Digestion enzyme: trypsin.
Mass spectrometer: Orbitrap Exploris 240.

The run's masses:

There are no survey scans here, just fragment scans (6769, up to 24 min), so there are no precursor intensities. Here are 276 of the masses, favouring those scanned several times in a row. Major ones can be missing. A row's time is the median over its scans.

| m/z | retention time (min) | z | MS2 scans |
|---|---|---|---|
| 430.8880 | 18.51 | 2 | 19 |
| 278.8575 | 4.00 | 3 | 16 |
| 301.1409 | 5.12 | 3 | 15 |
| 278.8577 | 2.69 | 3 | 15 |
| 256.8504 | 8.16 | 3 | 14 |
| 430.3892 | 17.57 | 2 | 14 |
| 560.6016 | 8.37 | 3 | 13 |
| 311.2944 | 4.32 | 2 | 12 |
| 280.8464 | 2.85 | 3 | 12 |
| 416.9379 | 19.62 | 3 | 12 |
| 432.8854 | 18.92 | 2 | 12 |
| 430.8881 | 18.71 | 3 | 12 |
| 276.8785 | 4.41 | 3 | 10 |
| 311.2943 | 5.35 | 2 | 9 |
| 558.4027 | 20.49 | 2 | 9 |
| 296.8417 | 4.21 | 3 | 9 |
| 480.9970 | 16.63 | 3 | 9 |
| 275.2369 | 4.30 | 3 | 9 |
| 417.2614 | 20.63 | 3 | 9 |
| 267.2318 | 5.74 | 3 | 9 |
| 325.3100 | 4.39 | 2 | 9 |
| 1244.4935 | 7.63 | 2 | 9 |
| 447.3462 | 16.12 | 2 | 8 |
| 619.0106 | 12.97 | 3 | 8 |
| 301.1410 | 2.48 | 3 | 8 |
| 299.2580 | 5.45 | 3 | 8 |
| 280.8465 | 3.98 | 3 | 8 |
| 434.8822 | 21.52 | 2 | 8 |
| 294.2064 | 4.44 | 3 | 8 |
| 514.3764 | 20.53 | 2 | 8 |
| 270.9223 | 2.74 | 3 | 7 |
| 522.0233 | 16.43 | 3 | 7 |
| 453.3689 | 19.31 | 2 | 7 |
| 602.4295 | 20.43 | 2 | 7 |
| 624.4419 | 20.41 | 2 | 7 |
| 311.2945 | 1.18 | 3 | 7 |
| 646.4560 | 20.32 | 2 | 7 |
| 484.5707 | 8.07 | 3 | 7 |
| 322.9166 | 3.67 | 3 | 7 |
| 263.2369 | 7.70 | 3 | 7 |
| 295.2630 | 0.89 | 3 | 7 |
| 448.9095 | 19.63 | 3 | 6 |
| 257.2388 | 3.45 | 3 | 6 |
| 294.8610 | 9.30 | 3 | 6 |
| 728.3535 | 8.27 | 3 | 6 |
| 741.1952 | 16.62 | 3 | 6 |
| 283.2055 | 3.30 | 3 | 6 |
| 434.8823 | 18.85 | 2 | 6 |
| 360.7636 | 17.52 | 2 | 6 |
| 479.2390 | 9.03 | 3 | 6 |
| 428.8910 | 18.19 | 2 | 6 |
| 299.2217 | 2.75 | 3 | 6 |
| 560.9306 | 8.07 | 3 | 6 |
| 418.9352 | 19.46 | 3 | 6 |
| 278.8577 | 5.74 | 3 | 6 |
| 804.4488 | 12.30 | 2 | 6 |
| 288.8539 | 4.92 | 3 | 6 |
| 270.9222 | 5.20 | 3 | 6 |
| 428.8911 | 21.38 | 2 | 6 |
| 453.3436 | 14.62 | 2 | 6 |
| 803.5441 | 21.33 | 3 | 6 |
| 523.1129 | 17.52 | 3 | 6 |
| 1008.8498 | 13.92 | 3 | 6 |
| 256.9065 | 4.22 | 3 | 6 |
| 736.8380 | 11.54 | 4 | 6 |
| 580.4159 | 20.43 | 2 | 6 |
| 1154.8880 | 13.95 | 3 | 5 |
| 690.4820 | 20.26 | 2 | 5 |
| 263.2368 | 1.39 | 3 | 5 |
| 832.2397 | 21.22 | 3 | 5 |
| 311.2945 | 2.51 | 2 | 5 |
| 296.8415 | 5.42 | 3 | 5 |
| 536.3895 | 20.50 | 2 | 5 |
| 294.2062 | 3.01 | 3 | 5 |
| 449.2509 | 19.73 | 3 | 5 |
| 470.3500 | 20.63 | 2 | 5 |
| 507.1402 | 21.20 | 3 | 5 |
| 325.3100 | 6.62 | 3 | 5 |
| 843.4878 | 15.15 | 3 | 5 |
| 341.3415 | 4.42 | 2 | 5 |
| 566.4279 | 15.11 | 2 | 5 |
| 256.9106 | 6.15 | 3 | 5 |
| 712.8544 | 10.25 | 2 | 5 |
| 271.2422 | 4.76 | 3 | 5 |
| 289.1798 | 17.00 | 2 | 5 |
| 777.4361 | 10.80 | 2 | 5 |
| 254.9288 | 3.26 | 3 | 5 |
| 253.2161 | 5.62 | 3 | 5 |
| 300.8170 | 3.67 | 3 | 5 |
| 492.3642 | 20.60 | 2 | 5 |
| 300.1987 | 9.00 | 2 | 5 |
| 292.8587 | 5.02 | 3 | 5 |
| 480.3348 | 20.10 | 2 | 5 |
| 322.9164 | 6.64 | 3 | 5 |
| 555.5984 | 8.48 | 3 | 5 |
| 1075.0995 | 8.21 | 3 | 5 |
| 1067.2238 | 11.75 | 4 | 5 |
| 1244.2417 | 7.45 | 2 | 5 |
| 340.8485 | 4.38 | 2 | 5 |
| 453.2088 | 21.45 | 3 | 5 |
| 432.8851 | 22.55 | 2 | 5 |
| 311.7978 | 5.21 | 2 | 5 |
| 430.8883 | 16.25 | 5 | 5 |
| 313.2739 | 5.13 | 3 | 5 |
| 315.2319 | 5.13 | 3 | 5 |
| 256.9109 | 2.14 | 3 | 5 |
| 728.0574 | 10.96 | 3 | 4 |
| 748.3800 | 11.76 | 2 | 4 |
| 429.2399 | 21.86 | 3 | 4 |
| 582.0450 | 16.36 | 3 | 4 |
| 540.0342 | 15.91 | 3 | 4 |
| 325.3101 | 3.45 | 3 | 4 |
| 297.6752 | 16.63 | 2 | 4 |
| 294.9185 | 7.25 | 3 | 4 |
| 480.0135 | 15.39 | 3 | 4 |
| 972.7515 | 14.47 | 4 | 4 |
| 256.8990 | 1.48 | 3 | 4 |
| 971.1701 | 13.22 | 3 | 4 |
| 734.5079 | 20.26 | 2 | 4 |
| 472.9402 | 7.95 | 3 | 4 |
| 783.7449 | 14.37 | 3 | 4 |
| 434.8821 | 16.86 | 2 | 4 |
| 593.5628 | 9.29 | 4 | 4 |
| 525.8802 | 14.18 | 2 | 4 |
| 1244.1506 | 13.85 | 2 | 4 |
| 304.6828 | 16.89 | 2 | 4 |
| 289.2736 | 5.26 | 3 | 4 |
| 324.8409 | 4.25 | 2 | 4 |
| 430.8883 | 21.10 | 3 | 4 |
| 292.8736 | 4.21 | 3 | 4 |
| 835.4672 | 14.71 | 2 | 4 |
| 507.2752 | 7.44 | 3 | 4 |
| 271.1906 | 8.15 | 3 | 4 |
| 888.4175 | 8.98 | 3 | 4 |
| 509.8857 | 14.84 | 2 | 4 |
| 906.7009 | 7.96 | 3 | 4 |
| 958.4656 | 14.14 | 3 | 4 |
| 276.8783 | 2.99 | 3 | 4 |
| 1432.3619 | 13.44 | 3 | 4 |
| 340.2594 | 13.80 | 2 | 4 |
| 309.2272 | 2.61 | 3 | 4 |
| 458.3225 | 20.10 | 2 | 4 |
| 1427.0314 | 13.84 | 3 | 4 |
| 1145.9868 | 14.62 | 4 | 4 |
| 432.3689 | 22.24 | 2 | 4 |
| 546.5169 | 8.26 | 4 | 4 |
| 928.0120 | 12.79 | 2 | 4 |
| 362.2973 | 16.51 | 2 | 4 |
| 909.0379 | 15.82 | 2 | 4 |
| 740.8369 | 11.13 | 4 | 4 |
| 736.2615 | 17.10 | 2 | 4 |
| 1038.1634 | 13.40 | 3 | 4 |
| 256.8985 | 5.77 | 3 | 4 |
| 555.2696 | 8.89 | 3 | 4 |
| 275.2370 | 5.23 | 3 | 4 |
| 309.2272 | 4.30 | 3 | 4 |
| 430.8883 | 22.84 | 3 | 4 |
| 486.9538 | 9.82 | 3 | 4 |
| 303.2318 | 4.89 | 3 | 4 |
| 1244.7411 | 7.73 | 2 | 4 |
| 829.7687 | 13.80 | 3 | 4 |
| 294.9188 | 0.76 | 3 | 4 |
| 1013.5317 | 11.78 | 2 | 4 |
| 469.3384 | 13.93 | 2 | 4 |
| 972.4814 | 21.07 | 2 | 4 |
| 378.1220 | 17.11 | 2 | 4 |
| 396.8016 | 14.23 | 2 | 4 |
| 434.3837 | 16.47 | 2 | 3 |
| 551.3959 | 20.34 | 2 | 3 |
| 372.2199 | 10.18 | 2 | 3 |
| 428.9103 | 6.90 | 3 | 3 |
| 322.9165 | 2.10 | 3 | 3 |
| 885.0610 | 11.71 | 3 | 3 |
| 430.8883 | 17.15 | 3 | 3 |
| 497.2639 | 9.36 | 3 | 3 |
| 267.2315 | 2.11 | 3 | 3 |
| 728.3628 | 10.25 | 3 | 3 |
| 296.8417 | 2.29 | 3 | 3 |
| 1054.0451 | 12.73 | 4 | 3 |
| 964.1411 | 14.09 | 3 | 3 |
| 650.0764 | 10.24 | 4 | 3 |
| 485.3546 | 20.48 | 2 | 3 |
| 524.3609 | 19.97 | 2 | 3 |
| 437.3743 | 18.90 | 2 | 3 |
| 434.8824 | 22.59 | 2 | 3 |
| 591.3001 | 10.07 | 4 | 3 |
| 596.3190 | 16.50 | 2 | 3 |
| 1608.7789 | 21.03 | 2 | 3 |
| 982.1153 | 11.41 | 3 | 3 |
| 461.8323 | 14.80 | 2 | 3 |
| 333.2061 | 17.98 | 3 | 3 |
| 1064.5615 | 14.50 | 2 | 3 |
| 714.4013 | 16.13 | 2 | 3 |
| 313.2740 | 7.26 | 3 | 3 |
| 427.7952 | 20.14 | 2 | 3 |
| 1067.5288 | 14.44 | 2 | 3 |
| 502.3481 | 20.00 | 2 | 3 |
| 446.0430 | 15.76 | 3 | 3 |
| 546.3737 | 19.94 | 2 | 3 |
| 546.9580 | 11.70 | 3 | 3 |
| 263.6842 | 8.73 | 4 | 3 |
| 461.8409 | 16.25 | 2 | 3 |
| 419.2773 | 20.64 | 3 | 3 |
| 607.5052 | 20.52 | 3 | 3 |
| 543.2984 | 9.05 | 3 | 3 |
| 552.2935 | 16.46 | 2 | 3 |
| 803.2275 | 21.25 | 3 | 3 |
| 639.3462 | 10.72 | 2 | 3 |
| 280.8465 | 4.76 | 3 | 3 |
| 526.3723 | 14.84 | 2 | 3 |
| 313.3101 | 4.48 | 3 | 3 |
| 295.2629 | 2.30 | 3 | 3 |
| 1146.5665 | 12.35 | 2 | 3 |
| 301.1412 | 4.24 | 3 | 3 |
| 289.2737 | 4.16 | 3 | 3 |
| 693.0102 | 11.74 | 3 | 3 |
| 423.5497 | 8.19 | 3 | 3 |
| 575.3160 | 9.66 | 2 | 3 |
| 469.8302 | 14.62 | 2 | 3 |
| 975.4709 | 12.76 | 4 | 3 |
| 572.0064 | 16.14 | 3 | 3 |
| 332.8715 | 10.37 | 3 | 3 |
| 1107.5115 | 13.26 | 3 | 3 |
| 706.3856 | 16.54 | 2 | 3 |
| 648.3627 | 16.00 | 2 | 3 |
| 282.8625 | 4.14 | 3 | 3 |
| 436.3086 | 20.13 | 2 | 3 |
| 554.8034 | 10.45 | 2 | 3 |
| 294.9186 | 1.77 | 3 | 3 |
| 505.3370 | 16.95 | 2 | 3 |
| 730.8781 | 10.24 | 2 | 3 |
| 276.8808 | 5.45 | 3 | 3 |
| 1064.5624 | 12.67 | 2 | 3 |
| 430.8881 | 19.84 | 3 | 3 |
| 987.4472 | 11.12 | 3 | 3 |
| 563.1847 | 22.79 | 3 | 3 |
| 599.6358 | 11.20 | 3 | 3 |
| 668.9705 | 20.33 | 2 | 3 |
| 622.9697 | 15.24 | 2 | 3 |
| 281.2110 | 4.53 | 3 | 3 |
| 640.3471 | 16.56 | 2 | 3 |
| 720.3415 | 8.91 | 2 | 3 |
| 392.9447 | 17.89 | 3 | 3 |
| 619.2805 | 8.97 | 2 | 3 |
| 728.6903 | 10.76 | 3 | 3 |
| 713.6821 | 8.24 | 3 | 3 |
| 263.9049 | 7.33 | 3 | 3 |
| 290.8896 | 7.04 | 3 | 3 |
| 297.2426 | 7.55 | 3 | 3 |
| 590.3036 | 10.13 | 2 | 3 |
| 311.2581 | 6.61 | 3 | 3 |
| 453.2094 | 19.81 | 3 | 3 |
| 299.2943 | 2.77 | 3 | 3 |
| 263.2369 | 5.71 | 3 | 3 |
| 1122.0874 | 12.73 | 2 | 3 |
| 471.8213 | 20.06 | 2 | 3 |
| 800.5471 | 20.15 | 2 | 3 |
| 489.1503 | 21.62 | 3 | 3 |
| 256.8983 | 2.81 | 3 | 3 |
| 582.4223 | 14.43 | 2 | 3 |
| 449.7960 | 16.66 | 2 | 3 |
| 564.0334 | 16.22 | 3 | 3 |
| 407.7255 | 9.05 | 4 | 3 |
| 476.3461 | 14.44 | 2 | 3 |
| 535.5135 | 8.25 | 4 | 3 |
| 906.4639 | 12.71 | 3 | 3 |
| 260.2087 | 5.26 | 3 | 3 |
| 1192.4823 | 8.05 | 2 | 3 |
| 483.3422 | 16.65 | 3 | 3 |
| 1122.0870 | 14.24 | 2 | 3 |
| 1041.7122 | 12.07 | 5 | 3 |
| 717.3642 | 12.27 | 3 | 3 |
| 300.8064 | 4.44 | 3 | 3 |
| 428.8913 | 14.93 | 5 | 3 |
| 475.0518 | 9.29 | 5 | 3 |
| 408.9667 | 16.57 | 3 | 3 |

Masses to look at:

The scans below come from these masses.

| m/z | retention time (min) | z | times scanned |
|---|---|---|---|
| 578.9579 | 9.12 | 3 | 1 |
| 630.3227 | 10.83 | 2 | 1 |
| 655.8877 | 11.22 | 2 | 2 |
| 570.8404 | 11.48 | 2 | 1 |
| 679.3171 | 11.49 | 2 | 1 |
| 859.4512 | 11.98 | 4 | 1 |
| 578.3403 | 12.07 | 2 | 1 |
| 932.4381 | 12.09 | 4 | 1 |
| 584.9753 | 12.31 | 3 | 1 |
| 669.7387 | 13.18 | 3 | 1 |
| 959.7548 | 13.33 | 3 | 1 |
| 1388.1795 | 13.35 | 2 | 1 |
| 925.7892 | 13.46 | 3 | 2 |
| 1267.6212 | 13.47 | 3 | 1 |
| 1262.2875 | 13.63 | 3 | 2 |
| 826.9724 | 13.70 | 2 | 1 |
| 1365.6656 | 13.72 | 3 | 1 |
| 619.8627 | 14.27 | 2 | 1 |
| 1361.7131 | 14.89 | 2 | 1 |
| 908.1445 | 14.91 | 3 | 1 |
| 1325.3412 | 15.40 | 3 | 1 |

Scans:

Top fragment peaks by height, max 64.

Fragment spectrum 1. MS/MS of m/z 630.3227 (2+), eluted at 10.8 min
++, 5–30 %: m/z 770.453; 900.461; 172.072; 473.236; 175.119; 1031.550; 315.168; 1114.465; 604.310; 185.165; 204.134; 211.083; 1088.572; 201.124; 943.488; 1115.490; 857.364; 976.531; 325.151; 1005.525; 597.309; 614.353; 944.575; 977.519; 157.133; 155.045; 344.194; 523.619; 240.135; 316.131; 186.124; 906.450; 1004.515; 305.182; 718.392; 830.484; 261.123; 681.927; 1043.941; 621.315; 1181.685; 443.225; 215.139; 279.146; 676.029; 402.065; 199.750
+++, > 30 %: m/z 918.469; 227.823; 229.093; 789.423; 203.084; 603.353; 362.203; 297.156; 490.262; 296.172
Fragment ions:
204.134 y2
305.182 y3
362.203 y4
490.262 y5
603.353 y6
789.423 y7
918.469 y8
1031.550 y9
1088.572 y10
172.072 b2
229.093 b3
186.124 y2-H2O
344.194 y4-H2O
473.236 y5-NH3
900.461 y8-H2O
155.045 b2-NH3
211.083 b3-H2O
325.151 b4-NH3
621.315 p-H2O++
316.131 internal EW
Proposed peptide: GNGIEWLQGTGK (99%)

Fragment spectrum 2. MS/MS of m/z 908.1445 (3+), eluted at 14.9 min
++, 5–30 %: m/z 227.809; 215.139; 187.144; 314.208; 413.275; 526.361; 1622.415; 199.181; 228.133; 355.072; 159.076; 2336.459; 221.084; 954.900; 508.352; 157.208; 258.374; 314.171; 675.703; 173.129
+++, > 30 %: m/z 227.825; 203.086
Fragment ions:
215.139 b2
314.208 b3
413.275 b4
526.361 b5
508.352 b5-H2O
187.144 a2
Proposed peptide: TIVVILPDAGERYLSSVLFEDISAD (60%)

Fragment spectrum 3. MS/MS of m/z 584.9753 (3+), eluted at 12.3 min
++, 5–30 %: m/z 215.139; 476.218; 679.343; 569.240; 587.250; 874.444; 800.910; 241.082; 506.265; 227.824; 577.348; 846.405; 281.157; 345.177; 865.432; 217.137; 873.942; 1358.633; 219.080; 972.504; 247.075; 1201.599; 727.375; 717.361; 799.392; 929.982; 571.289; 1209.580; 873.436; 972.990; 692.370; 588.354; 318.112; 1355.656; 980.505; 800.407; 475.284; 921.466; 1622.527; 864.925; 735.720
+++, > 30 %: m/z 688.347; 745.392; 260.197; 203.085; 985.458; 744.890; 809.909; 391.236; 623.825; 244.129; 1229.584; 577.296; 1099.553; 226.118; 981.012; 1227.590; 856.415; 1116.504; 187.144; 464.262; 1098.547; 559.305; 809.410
Fragment ions:
464.262 y4
577.348 y5
692.370 y6
588.354 b6
623.825 y11-H2O++
226.118 b3-NH3
745.392 b14-H2O++
Proposed peptide: GKGVFVLMNDDIFAAR (90%)
Further peaks fit a co-eluting peptide: MDKTLQELEEERAAIADMLK, 4+, precursor 584.30. Ions: b2 247.075, y2 260.197, y3 391.236, b4 476.218, y4 506.265, b6 717.361, b7 846.405

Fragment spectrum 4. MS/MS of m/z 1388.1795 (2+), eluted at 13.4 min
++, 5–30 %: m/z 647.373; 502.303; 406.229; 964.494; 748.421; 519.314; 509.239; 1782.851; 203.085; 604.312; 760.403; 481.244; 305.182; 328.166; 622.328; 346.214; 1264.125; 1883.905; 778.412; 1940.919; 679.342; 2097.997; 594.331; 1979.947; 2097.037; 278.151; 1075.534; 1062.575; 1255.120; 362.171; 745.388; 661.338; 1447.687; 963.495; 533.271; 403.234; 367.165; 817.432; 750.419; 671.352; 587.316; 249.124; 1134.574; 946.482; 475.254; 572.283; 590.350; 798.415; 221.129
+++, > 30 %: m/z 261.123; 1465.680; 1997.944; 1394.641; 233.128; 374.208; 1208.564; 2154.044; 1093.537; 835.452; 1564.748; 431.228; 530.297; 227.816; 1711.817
Fragment ions:
305.182 y3
406.229 y4
519.314 y5
590.350 y6
647.373 y7
748.421 y8
835.452 y9
964.494 y10
1093.537 y11
1208.564 y12
1394.641 y13
1465.680 y14
1564.748 y15
1711.817 y16
1782.851 y17
1883.905 y18
1997.944 y20
2154.044 y22
1264.125 y25++
249.124 b2
509.239 b4
622.328 b5
679.342 b6
778.412 b7
1940.919 b18
946.482 y10-H2O
1075.534 y11-H2O
1979.947 y20-H2O
1255.120 y25-H2O++
328.166 b3-H2O
604.312 b5-H2O
661.338 b6-H2O
760.403 b7-H2O
221.129 a2
481.244 a4
594.331 a5
750.419 a7
233.128 internal PY-CO
261.123 internal PY
362.171 internal TPY
374.208 internal PYI
431.228 internal PYIG
475.254 internal TPYI
530.297 internal PYIGV
587.316 internal PYIGVG
Proposed peptide: FTPYIGVGGTAFVAWDEESTGALTGTK (99%)

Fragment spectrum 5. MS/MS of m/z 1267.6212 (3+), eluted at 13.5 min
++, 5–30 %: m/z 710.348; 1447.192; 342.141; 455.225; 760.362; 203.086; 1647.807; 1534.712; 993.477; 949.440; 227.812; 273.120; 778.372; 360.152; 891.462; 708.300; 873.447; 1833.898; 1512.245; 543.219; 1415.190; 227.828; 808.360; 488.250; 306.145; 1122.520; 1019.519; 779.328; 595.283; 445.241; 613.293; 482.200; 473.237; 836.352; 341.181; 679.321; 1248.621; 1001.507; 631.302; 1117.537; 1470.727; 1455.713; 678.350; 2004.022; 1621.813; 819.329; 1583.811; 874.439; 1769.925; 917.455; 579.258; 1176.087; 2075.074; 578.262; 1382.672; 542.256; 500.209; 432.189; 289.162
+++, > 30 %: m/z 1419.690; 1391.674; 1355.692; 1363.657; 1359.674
Fragment ions:
289.162 y3
679.321 y7
808.360 y8
993.477 y10
1122.520 y11
1419.690 y14
710.348 y14++
1534.712 y15
1647.807 y16
1833.898 y18
917.455 y18++
2004.022 y20
1176.087 y23++
1391.674 y27++
1455.713 y28++
1512.245 y29++
273.120 b3
360.152 b4
473.237 b5
631.302 b7
778.372 b8
891.462 b9
1019.519 b10
1355.692 y14-CH4SO
678.350 y14-CH4SO++
1470.727 y15-CH4SO
1583.811 y16-CH4SO
1248.621 y24-H2O++
1359.674 y27-CH4SO++
1382.672 y27-H2O++
1447.192 y28-NH3++
342.141 b4-H2O
455.225 b5-H2O
542.256 b6-H2O
613.293 b7-H2O
760.362 b8-H2O
873.447 b9-H2O
874.439 b9-NH3
1001.507 b10-H2O
445.241 a5
306.145 internal SAF
432.189 internal PGNY
579.258 internal PGNYF
708.300 internal PGNYFE
Proposed peptide: SGQSISAFLQPGNYFEAGISVLDPTVEGKETAAM[Oxidation]GGR (99%)

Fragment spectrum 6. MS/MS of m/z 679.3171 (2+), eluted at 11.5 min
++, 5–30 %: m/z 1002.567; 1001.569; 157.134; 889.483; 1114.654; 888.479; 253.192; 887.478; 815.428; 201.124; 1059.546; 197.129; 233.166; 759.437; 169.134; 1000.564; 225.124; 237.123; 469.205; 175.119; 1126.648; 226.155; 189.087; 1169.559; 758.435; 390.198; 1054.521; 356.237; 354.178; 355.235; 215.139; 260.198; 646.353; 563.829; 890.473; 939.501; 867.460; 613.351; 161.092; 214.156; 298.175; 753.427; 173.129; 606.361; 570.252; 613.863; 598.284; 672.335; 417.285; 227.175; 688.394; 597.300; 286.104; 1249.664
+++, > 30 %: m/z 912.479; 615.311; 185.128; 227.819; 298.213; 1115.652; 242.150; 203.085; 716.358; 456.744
Fragment ions:
606.361 y6
753.427 y7
939.501 y9
1054.521 y10
1169.559 y11
189.087 b2
286.104 b3-H2O
161.092 a2
Proposed peptide: STDDGEFAGLAFK (90%)

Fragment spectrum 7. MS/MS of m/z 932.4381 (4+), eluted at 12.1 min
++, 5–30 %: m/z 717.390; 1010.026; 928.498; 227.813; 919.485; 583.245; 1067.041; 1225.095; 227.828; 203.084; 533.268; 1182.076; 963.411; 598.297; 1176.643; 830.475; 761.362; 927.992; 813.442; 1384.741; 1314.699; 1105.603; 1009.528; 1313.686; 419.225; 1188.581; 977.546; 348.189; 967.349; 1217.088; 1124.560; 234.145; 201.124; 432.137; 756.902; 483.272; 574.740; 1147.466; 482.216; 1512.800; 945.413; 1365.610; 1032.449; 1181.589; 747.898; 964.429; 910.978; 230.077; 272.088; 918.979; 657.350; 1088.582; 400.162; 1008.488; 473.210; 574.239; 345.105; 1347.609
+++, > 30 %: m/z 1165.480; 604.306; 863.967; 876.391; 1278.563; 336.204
Fragment ions:
234.145 y2
348.189 y3
419.225 y4
533.268 y5
604.306 y6
717.390 y7
830.475 y8
977.546 y9
1105.603 y10
1176.643 y11
1313.686 y12
657.350 y12++
1384.741 y13
1512.800 y14
756.902 y14++
813.442 y15++
863.967 y16++
927.992 y17++
1009.528 y18++
1067.041 y19++
1124.560 y20++
1181.589 y21++
1225.095 y22++
336.204 b3
483.272 b4
598.297 b5
761.362 b6
876.391 b7
482.216 b8++
1165.480 b10
583.245 b10++
1278.563 b11
1365.610 b12
1088.582 y10-NH3
747.898 y14-H2O++
919.485 y17-NH3++
945.413 b8-H2O
473.210 b8-H2O++
1032.449 b9-H2O
1147.466 b10-H2O
574.239 b10-H2O++
201.124 internal LS
230.077 internal ND
345.105 internal NDD
400.162 internal HFD
432.137 internal SNDD
928.498 y17++ iso1
1010.026 y18++ iso1
1314.699 y12 iso1
Proposed peptide: VVHFDYDSSDLSNDDYQTLQAHAQFLIANANSK (99%)

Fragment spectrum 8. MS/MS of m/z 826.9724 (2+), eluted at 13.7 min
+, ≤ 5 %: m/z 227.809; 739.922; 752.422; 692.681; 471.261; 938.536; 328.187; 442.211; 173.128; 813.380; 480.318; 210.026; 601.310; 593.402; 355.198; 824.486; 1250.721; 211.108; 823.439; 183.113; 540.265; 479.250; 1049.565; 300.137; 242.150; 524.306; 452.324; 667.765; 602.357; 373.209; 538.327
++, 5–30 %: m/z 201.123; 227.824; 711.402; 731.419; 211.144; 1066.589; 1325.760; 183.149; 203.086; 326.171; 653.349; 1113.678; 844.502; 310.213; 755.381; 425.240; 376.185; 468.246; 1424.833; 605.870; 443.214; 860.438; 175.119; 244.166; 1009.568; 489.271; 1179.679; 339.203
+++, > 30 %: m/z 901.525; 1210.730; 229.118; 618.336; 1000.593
Fragment ions:
175.119 y1
618.336 y5
731.419 y6
844.502 y7
901.525 y8
1000.593 y9
1113.678 y10
1210.730 y11
605.870 y11++
1325.760 y12
1424.833 y13
229.118 b2
328.187 b3
443.214 b4
540.265 b5
653.349 b6
752.422 b7
601.310 y5-NH3
211.108 b2-H2O
201.123 a2
183.149 internal PL-CO
211.144 internal PL
310.213 internal PLV
326.171 internal DPL
425.240 internal VDPL
480.318 internal PLVGL
593.402 internal PLVGLL
Proposed peptide: VEVDPLVGLLPFQAR (99%)

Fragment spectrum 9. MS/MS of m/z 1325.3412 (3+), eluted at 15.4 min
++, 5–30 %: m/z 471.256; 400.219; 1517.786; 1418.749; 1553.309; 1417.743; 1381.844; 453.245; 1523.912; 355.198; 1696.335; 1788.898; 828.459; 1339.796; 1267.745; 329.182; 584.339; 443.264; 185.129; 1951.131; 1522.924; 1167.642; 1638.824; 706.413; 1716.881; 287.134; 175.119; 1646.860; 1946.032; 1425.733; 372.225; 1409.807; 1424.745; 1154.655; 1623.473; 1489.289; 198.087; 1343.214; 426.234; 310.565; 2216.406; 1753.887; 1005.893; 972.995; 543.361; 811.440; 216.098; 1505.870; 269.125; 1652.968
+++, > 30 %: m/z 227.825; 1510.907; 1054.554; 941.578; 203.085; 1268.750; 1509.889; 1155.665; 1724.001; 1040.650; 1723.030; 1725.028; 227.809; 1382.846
Fragment ions:
828.459 y7
1054.554 y9
1167.642 y10
1417.743 y12
1716.881 y15
972.995 y17++
1343.214 y25++
1424.745 y26++
1638.824 y31++
216.098 b3
329.182 b4
400.219 b5
471.256 b6
584.339 b7
811.440 y7-NH3
198.087 b3-H2O
453.245 b6-H2O
372.225 a5
443.264 a6
1418.749 y12 iso1
Proposed peptide: GSALAALNGDAGQYGESAVLALVEALDSYIPEPERAIDK (90%)

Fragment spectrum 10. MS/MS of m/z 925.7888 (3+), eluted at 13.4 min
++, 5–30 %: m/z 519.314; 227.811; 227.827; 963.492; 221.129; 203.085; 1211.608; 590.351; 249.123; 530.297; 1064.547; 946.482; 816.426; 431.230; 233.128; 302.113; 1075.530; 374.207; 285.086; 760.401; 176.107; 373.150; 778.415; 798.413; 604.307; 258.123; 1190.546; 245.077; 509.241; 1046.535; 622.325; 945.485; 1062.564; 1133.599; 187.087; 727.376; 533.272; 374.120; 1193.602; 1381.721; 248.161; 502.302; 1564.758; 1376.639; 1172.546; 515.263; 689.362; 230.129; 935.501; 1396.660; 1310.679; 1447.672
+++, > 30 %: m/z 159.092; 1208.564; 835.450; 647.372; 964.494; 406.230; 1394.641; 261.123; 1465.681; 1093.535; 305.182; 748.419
Same neutral mass as scan 4, in a different charge state and at about the same time. Shared peaks include that scan's y7, y8, y10, y11, y12, y13, y14 and y15.
Fragment ions:
248.161 y2
305.182 y3
406.230 y4
519.314 y5
590.351 y6
647.372 y7
748.419 y8
964.494 y10
1093.535 y11
1208.564 y12
1394.641 y13
1465.681 y14
1564.758 y15
249.123 b2
509.241 b4
622.325 b5
778.415 b7
1064.547 b11
1211.608 b12
1310.679 b13
1381.721 b14
946.482 y10-H2O
1075.530 y11-H2O
1190.546 y12-H2O
1376.639 y13-H2O
1447.672 y14-H2O
604.307 b5-H2O
760.401 b7-H2O
1046.535 b11-H2O
1193.602 b12-H2O
221.129 a2
230.129 internal AW-CO
233.128 internal PY-CO
245.077 internal DE
258.123 internal AW
261.123 internal PY
302.113 internal WD
373.150 internal AWD
374.120 internal DEE
374.207 internal PYI
431.230 internal PYIG
530.297 internal PYIGV
159.092 W immonium
Proposed peptide: FTPYIGVGGTAFVAWDEESTGALTGTK (98%)

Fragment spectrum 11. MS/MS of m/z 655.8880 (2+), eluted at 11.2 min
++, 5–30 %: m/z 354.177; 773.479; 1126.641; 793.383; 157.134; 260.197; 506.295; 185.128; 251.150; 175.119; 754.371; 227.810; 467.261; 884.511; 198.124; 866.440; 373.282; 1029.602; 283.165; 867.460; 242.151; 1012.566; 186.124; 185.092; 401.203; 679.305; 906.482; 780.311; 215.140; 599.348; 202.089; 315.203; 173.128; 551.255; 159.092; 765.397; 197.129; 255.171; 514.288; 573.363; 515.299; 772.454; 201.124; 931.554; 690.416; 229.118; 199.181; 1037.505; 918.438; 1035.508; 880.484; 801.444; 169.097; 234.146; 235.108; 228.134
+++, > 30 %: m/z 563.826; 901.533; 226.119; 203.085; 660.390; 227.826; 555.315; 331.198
Fragment ions:
260.197 y2
373.282 y3
573.363 y5
660.390 y6
773.479 y7
901.533 y8
1029.602 y9
515.299 y9++
1126.641 y10
563.826 y10++
599.348 y11++
185.128 b2
884.511 y8-NH3
1012.566 y9-NH3
506.295 y9-H2O++
555.315 y10-NH3++
157.134 a2
169.097 internal AP
173.128 internal IS-CO
198.124 internal PQ-CO
201.124 internal IS
226.119 internal PQ
242.151 internal QI
354.177 internal PQQ
401.203 internal ISAE
467.261 internal PQQI
Proposed peptide: LAPQQISAEILK (99%)
Further peaks fit a co-eluting peptide: HGVQELEIELQSQLSKK, 3+, precursor 656.03. Ions: b5 551.255, y6 690.416, b7 793.383, y8 931.554, b9 1035.508

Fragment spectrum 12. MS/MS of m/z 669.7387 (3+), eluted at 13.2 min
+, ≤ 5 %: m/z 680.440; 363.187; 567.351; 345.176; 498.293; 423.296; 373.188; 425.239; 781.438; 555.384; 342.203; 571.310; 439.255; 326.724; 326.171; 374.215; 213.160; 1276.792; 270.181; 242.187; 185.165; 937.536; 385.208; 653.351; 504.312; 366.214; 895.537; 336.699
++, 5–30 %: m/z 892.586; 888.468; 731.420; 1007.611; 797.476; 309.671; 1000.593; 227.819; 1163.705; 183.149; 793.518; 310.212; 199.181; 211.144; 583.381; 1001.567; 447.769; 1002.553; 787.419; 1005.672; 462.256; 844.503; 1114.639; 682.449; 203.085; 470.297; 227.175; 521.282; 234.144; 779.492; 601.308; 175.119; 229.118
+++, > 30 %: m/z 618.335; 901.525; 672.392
Compared with scan 8, this peptide measures about 354.26 Da heavier. Recurring here: scan 8's y1, y5, y6, y7, y8 and y9. Moved by the same mass: scan 8's b2 to 583.381 (b5 here), b3 to 682.449 (b6 here), b4 to 797.476 (b7 here), b6 to 1007.611 (b9 here).
Fragment ions:
175.119 y1
374.215 y3
521.282 y4
618.335 y5
309.671 y5++
731.420 y6
366.214 y6++
844.503 y7
901.525 y8
1000.593 y9
227.175 b2
583.381 b5
682.449 b6
797.476 b7
447.769 b8++
1007.611 b9
504.312 b9++
1163.705 b11
1276.792 b12
601.308 y5-NH3
439.255 b8-NH3++
199.181 a2
555.384 a5
183.149 internal PL-CO
185.165 internal LV-CO
211.144 internal PL
213.160 internal LV
229.118 internal VE
242.187 internal IK
270.181 internal LVG
310.212 internal PLV
326.171 internal DPL
373.188 internal PFQ
425.239 internal VDPL
470.297 internal IKVE
Proposed peptide: IIKVEVDPLVGLLPFQAR (99%)

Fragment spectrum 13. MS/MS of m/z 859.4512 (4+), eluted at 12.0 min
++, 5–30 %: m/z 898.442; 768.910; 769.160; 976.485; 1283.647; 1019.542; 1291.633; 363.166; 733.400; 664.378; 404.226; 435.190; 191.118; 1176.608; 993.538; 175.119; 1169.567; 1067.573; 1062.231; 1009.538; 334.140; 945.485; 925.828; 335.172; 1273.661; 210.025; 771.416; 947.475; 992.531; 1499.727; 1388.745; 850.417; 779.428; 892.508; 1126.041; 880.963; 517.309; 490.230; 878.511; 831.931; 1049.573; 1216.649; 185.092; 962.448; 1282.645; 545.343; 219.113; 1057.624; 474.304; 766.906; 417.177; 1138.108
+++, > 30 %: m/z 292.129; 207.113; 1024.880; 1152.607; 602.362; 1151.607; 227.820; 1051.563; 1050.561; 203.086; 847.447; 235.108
Fragment ions: no ion series assigned
Proposed peptide: no reliable match

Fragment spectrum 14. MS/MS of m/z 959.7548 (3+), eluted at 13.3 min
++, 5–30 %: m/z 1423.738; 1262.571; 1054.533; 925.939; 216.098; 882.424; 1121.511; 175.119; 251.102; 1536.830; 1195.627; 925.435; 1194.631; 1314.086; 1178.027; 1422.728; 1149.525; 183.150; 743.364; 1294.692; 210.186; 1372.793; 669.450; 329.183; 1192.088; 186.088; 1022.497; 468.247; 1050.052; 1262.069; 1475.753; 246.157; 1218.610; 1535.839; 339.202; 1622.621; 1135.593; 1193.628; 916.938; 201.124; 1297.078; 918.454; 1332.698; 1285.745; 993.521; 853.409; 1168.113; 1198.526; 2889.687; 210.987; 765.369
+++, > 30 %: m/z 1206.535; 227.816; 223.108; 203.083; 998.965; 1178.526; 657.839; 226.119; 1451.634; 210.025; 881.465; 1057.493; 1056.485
Fragment ions:
175.119 y1
657.839 y13++
853.409 y16++
925.435 y18++
998.965 y19++
1056.485 y20++
1149.525 y22++
1178.027 y23++
1206.535 y24++
1314.086 y26++
251.102 b2
223.108 a2
925.939 y18++ iso1
Proposed peptide: SYSQGGGEDFSGFEDLFGRFGSGFGGGR (90%)

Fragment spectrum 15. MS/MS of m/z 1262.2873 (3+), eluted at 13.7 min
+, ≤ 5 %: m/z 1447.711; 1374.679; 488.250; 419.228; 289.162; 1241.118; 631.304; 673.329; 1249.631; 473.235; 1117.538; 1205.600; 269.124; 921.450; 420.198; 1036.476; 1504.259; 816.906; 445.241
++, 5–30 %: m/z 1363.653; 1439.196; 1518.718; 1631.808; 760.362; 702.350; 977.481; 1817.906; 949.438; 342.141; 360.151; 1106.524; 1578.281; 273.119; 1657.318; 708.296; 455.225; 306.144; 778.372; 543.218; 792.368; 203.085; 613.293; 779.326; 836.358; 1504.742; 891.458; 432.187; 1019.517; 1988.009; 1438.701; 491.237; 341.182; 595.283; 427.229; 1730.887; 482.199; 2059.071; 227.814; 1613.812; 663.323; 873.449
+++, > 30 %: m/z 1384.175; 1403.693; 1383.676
Compared with scan 5, this peptide measures about 16.00 Da lighter. Shared peaks include that scan's b3, b4, b5, b7, b8, b9, b10 and y3. Shifted by that mass: scan 5's y7 to 663.323, y8 to 792.368, y10 to 977.481, y11 to 1106.524, y14 to 1403.693.
Fragment ions:
289.162 y3
420.198 y4
491.237 y5
663.323 y7
792.368 y8
977.481 y10
1106.524 y11
1205.600 y12
1403.693 y14
702.350 y14++
1518.718 y15
1631.808 y16
1730.887 y17
1817.906 y18
1988.009 y20
1383.676 y27++
1447.711 y28++
1504.259 y29++
273.119 b3
360.151 b4
473.235 b5
631.304 b7
778.372 b8
891.458 b9
1019.517 b10
1374.679 y27-H2O++
1438.701 y28-H2O++
1439.196 y28-NH3++
342.141 b4-H2O
455.225 b5-H2O
613.293 b7-H2O
760.362 b8-H2O
873.449 b9-H2O
445.241 a5
203.085 internal AM
269.124 internal PGN
306.144 internal SAF
419.228 internal ISAF
432.187 internal PGNY
482.199 internal GNYF
708.296 internal PGNYFE
1384.175 y27++ iso1
Proposed peptide: SGQSISAFLQPGNYFEAGISVLDPTVEGKETAAMGGR (99%)

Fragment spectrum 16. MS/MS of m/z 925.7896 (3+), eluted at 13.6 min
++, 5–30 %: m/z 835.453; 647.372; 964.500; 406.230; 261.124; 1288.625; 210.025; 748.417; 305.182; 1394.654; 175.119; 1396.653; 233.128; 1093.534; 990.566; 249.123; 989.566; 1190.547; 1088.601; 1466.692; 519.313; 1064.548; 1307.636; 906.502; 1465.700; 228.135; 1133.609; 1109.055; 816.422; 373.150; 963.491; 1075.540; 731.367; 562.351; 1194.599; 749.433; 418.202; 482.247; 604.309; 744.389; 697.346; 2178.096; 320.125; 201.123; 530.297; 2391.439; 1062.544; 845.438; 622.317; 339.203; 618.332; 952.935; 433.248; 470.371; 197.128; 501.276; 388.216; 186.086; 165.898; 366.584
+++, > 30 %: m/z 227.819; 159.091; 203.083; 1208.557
The same precursor as scan 10 and at about the same time. Shared peaks include that scan's y5, y7, y8, y10, y11, y12, y13 and y14.
Fragment ions:
305.182 y3
406.230 y4
519.313 y5
647.372 y7
748.417 y8
835.453 y9
964.500 y10
1093.534 y11
1208.557 y12
1394.654 y13
1465.700 y14
249.123 b2
622.317 b5
1064.548 b11
388.216 y4-H2O
1075.540 y11-H2O
1190.547 y12-H2O
604.309 b5-H2O
373.150 internal AWD
530.297 internal PYIGV
159.091 W immonium
1466.692 y14 iso1
Proposed peptide: FTPYIGVGGTAFVAWDEESTGALTGTK (98%)

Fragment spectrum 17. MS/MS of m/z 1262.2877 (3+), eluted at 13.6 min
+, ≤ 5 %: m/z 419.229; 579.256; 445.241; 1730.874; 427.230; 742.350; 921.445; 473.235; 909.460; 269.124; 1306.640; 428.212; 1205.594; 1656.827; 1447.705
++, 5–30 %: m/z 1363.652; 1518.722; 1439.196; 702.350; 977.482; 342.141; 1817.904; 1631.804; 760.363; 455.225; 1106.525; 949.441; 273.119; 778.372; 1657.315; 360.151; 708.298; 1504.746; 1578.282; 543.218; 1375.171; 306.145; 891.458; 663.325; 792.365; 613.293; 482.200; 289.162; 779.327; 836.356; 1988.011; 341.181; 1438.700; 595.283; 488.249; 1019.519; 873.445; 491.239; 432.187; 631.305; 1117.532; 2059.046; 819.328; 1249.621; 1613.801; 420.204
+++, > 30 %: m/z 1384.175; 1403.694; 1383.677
The same precursor as scan 15 and at about the same time. The peaks in common include that scan's y14++, y15, y16, y17, y18, y20, y27++ and y28++.
Fragment ions:
289.162 y3
420.204 y4
491.239 y5
663.325 y7
792.365 y8
977.482 y10
1106.525 y11
1205.594 y12
1306.640 y13
1403.694 y14
702.350 y14++
1518.722 y15
1631.804 y16
1730.874 y17
1817.904 y18
909.460 y18++
1988.011 y20
2059.046 y21
1249.621 y24++
1383.677 y27++
1447.705 y28++
1656.827 y32++
273.119 b3
360.151 b4
473.235 b5
631.305 b7
778.372 b8
891.458 b9
1019.519 b10
1613.801 y16-H2O
1375.171 y27-NH3++
1438.700 y28-H2O++
1439.196 y28-NH3++
342.141 b4-H2O
455.225 b5-H2O
613.293 b7-H2O
760.363 b8-H2O
873.445 b9-H2O
445.241 a5
269.124 internal PGN
306.145 internal SAF
419.229 internal ISAF
432.187 internal PGNY
482.200 internal GNYF
579.256 internal PGNYF
708.298 internal PGNYFE
1384.175 y27++ iso1
1657.315 y32++ iso1
Proposed peptide: SGQSISAFLQPGNYFEAGISVLDPTVEGKETAAMGGR (99%)

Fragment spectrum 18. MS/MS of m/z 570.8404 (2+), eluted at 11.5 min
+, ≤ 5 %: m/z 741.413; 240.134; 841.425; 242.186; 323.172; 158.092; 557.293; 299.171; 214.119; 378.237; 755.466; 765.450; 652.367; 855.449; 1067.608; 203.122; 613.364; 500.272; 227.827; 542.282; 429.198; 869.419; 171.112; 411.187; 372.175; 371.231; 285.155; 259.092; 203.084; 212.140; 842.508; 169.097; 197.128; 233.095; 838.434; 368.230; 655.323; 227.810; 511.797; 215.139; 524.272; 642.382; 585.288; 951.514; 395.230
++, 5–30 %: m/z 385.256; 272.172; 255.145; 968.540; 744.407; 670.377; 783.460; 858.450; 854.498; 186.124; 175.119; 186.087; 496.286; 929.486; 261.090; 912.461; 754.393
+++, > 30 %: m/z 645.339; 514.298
Fragment ions:
175.119 y1
842.508 y7
186.087 b2
299.171 b3
395.230 b4-NH3
524.272 b5-NH3
158.092 a2
Proposed peptide: NALLENVVLR (90%)
Further peaks fit a co-eluting peptide: LKEELGLANVMEIPR, 3+, precursor 571.32. Ions: b2 242.186, y2 272.172, b3 371.231, y3 385.256, b4 500.272, y4 514.298, y5 645.339, b6 670.377, y6 744.407, b7 783.460, b8 854.498, y7 858.450, y8 929.486, b9 968.540, b10 1067.608

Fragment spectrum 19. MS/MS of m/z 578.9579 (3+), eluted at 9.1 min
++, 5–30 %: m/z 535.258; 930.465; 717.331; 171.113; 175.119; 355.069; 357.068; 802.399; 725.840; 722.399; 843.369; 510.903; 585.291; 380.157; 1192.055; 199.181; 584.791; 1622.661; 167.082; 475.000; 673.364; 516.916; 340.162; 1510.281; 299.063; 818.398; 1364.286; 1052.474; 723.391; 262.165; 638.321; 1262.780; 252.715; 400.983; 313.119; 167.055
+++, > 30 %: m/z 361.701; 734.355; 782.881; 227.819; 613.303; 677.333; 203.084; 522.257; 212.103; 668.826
Fragment ions:
175.119 y1
722.399 y5
361.701 y5++
535.258 y8++
584.791 y9++
613.303 y10++
677.333 y11++
734.355 y12++
782.881 y13++
522.257 y13+++
818.398 y14++
171.113 b2
1052.474 y8-NH3
668.826 y11-NH3++
725.840 y12-NH3++
212.103 internal PN
340.162 internal PNQ
585.291 y9++ iso1
Proposed peptide: VAPNQGVTMDYRVER (99%)

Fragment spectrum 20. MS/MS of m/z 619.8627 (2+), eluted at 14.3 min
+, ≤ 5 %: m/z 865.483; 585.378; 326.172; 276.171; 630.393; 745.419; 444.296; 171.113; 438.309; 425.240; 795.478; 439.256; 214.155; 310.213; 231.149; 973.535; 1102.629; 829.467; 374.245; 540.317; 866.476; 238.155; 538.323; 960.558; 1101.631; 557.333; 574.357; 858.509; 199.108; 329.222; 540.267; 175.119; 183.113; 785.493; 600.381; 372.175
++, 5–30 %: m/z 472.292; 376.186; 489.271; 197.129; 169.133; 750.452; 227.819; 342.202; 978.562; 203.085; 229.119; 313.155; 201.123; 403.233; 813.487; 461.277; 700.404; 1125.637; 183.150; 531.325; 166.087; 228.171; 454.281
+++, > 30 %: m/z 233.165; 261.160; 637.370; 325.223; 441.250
Fragment ions:
166.087 y1
313.155 y2
441.250 y3
540.317 y4
637.370 y5
750.452 y6
865.483 y7
978.562 y8
1125.637 y9
261.160 b2
374.245 b3
489.271 b4
960.558 y8-H2O
233.165 a2
461.277 a4
169.133 internal PV-CO
197.129 internal PV
201.123 internal LD-CO
228.171 internal VK
229.119 internal LD
276.171 internal KF
310.213 internal IPV
325.223 internal PVK
326.172 internal DIP
342.202 internal LDI
376.186 internal FLD
425.240 internal DIPV
438.309 internal IPVK
439.256 internal LDIP
472.292 internal PVKF
Proposed peptide: IFLDIPVKFF (99%)

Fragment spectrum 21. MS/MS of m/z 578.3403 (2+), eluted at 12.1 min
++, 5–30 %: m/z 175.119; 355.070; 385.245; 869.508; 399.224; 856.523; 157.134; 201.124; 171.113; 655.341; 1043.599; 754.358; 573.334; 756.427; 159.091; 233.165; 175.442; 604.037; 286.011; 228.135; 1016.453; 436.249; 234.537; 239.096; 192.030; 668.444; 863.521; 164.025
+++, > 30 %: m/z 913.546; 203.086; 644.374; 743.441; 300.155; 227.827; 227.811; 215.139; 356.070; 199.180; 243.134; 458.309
Fragment ions:
175.119 y1
458.309 y4
573.334 y5
644.374 y6
743.441 y7
856.523 y8
913.546 y9
243.134 b2
300.155 b3
215.139 a2
171.113 internal GL
399.224 internal EGLV
Proposed peptide: LEGLVADLVAR (99%)

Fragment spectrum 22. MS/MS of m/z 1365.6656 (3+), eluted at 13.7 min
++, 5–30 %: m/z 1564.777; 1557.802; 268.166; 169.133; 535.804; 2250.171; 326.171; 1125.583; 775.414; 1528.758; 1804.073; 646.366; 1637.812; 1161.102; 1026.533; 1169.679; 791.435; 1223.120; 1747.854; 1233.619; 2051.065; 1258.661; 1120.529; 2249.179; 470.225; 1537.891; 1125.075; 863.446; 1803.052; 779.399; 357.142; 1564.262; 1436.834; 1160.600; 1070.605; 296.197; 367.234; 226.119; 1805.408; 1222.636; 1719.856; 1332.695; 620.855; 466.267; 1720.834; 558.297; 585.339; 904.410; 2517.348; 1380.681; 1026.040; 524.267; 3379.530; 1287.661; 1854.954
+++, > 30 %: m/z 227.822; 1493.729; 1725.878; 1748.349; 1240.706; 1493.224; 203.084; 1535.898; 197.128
Fragment ions:
904.410 y14++
1493.224 y26++
1528.758 y27++
1564.262 y28++
1637.812 y29++
1747.854 y31++
357.142 b4-H2O
470.225 b5-H2O
1493.729 y26++ iso1
1748.349 y31++ iso1
Proposed peptide: DGTTLIGYFAAPESTQPVAGVIVGPEWWGRNEYTEQR (60%)

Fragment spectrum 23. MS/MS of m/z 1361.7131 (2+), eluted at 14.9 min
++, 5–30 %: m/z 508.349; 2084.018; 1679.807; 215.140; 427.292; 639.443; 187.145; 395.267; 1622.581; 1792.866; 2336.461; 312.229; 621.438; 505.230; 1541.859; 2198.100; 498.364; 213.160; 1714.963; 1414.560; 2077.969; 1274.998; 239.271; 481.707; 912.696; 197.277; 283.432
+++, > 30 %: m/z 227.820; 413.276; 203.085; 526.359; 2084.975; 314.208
Fragment ions:
2084.018 y19
215.140 b2
314.208 b3
413.276 b4
526.359 b5
639.443 b6
1714.963 b16
395.267 b4-H2O
508.349 b5-H2O
621.438 b6-H2O
187.145 a2
498.364 a5
312.229 internal IVV
505.230 internal LFED
Proposed peptide: TIVVILPDAGERYLSSVLFEDISAD (90%)

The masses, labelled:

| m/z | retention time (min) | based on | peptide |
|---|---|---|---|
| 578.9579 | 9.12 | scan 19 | VAPNQGVTMDYRVER |
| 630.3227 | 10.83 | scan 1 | GNGIEWLQGTGK |
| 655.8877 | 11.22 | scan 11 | LAPQQISAEILK |
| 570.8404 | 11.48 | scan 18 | NALLENVVLR |
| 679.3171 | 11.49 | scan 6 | STDDGEFAGLAFK |
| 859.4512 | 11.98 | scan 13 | not assigned |
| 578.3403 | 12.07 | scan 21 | LEGLVADLVAR |
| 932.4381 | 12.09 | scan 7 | VVHFDYDSSDLSNDDYQTLQAHAQFLIANANSK |
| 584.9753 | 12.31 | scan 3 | GKGVFVLMNDDIFAAR |
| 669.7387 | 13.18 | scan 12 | IIKVEVDPLVGLLPFQAR |
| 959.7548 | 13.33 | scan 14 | SYSQGGGEDFSGFEDLFGRFGSGFGGGR |
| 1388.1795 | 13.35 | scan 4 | FTPYIGVGGTAFVAWDEESTGALTGTK |
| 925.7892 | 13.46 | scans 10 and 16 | FTPYIGVGGTAFVAWDEESTGALTGTK |
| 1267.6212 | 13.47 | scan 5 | SGQSISAFLQPGNYFEAGISVLDPTVEGKETAAM[Oxidation]GGR |
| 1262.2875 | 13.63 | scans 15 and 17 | SGQSISAFLQPGNYFEAGISVLDPTVEGKETAAMGGR |
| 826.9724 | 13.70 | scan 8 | VEVDPLVGLLPFQAR |
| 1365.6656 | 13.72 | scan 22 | DGTTLIGYFAAPESTQPVAGVIVGPEWWGRNEYTEQR (uncertain) |
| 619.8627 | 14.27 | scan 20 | IFLDIPVKFF |
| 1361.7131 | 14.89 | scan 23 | TIVVILPDAGERYLSSVLFEDISAD |
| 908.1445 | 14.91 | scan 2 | TIVVILPDAGERYLSSVLFEDISAD (uncertain) |
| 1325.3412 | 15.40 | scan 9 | GSALAALNGDAGQYGESAVLALVEALDSYIPEPERAIDK |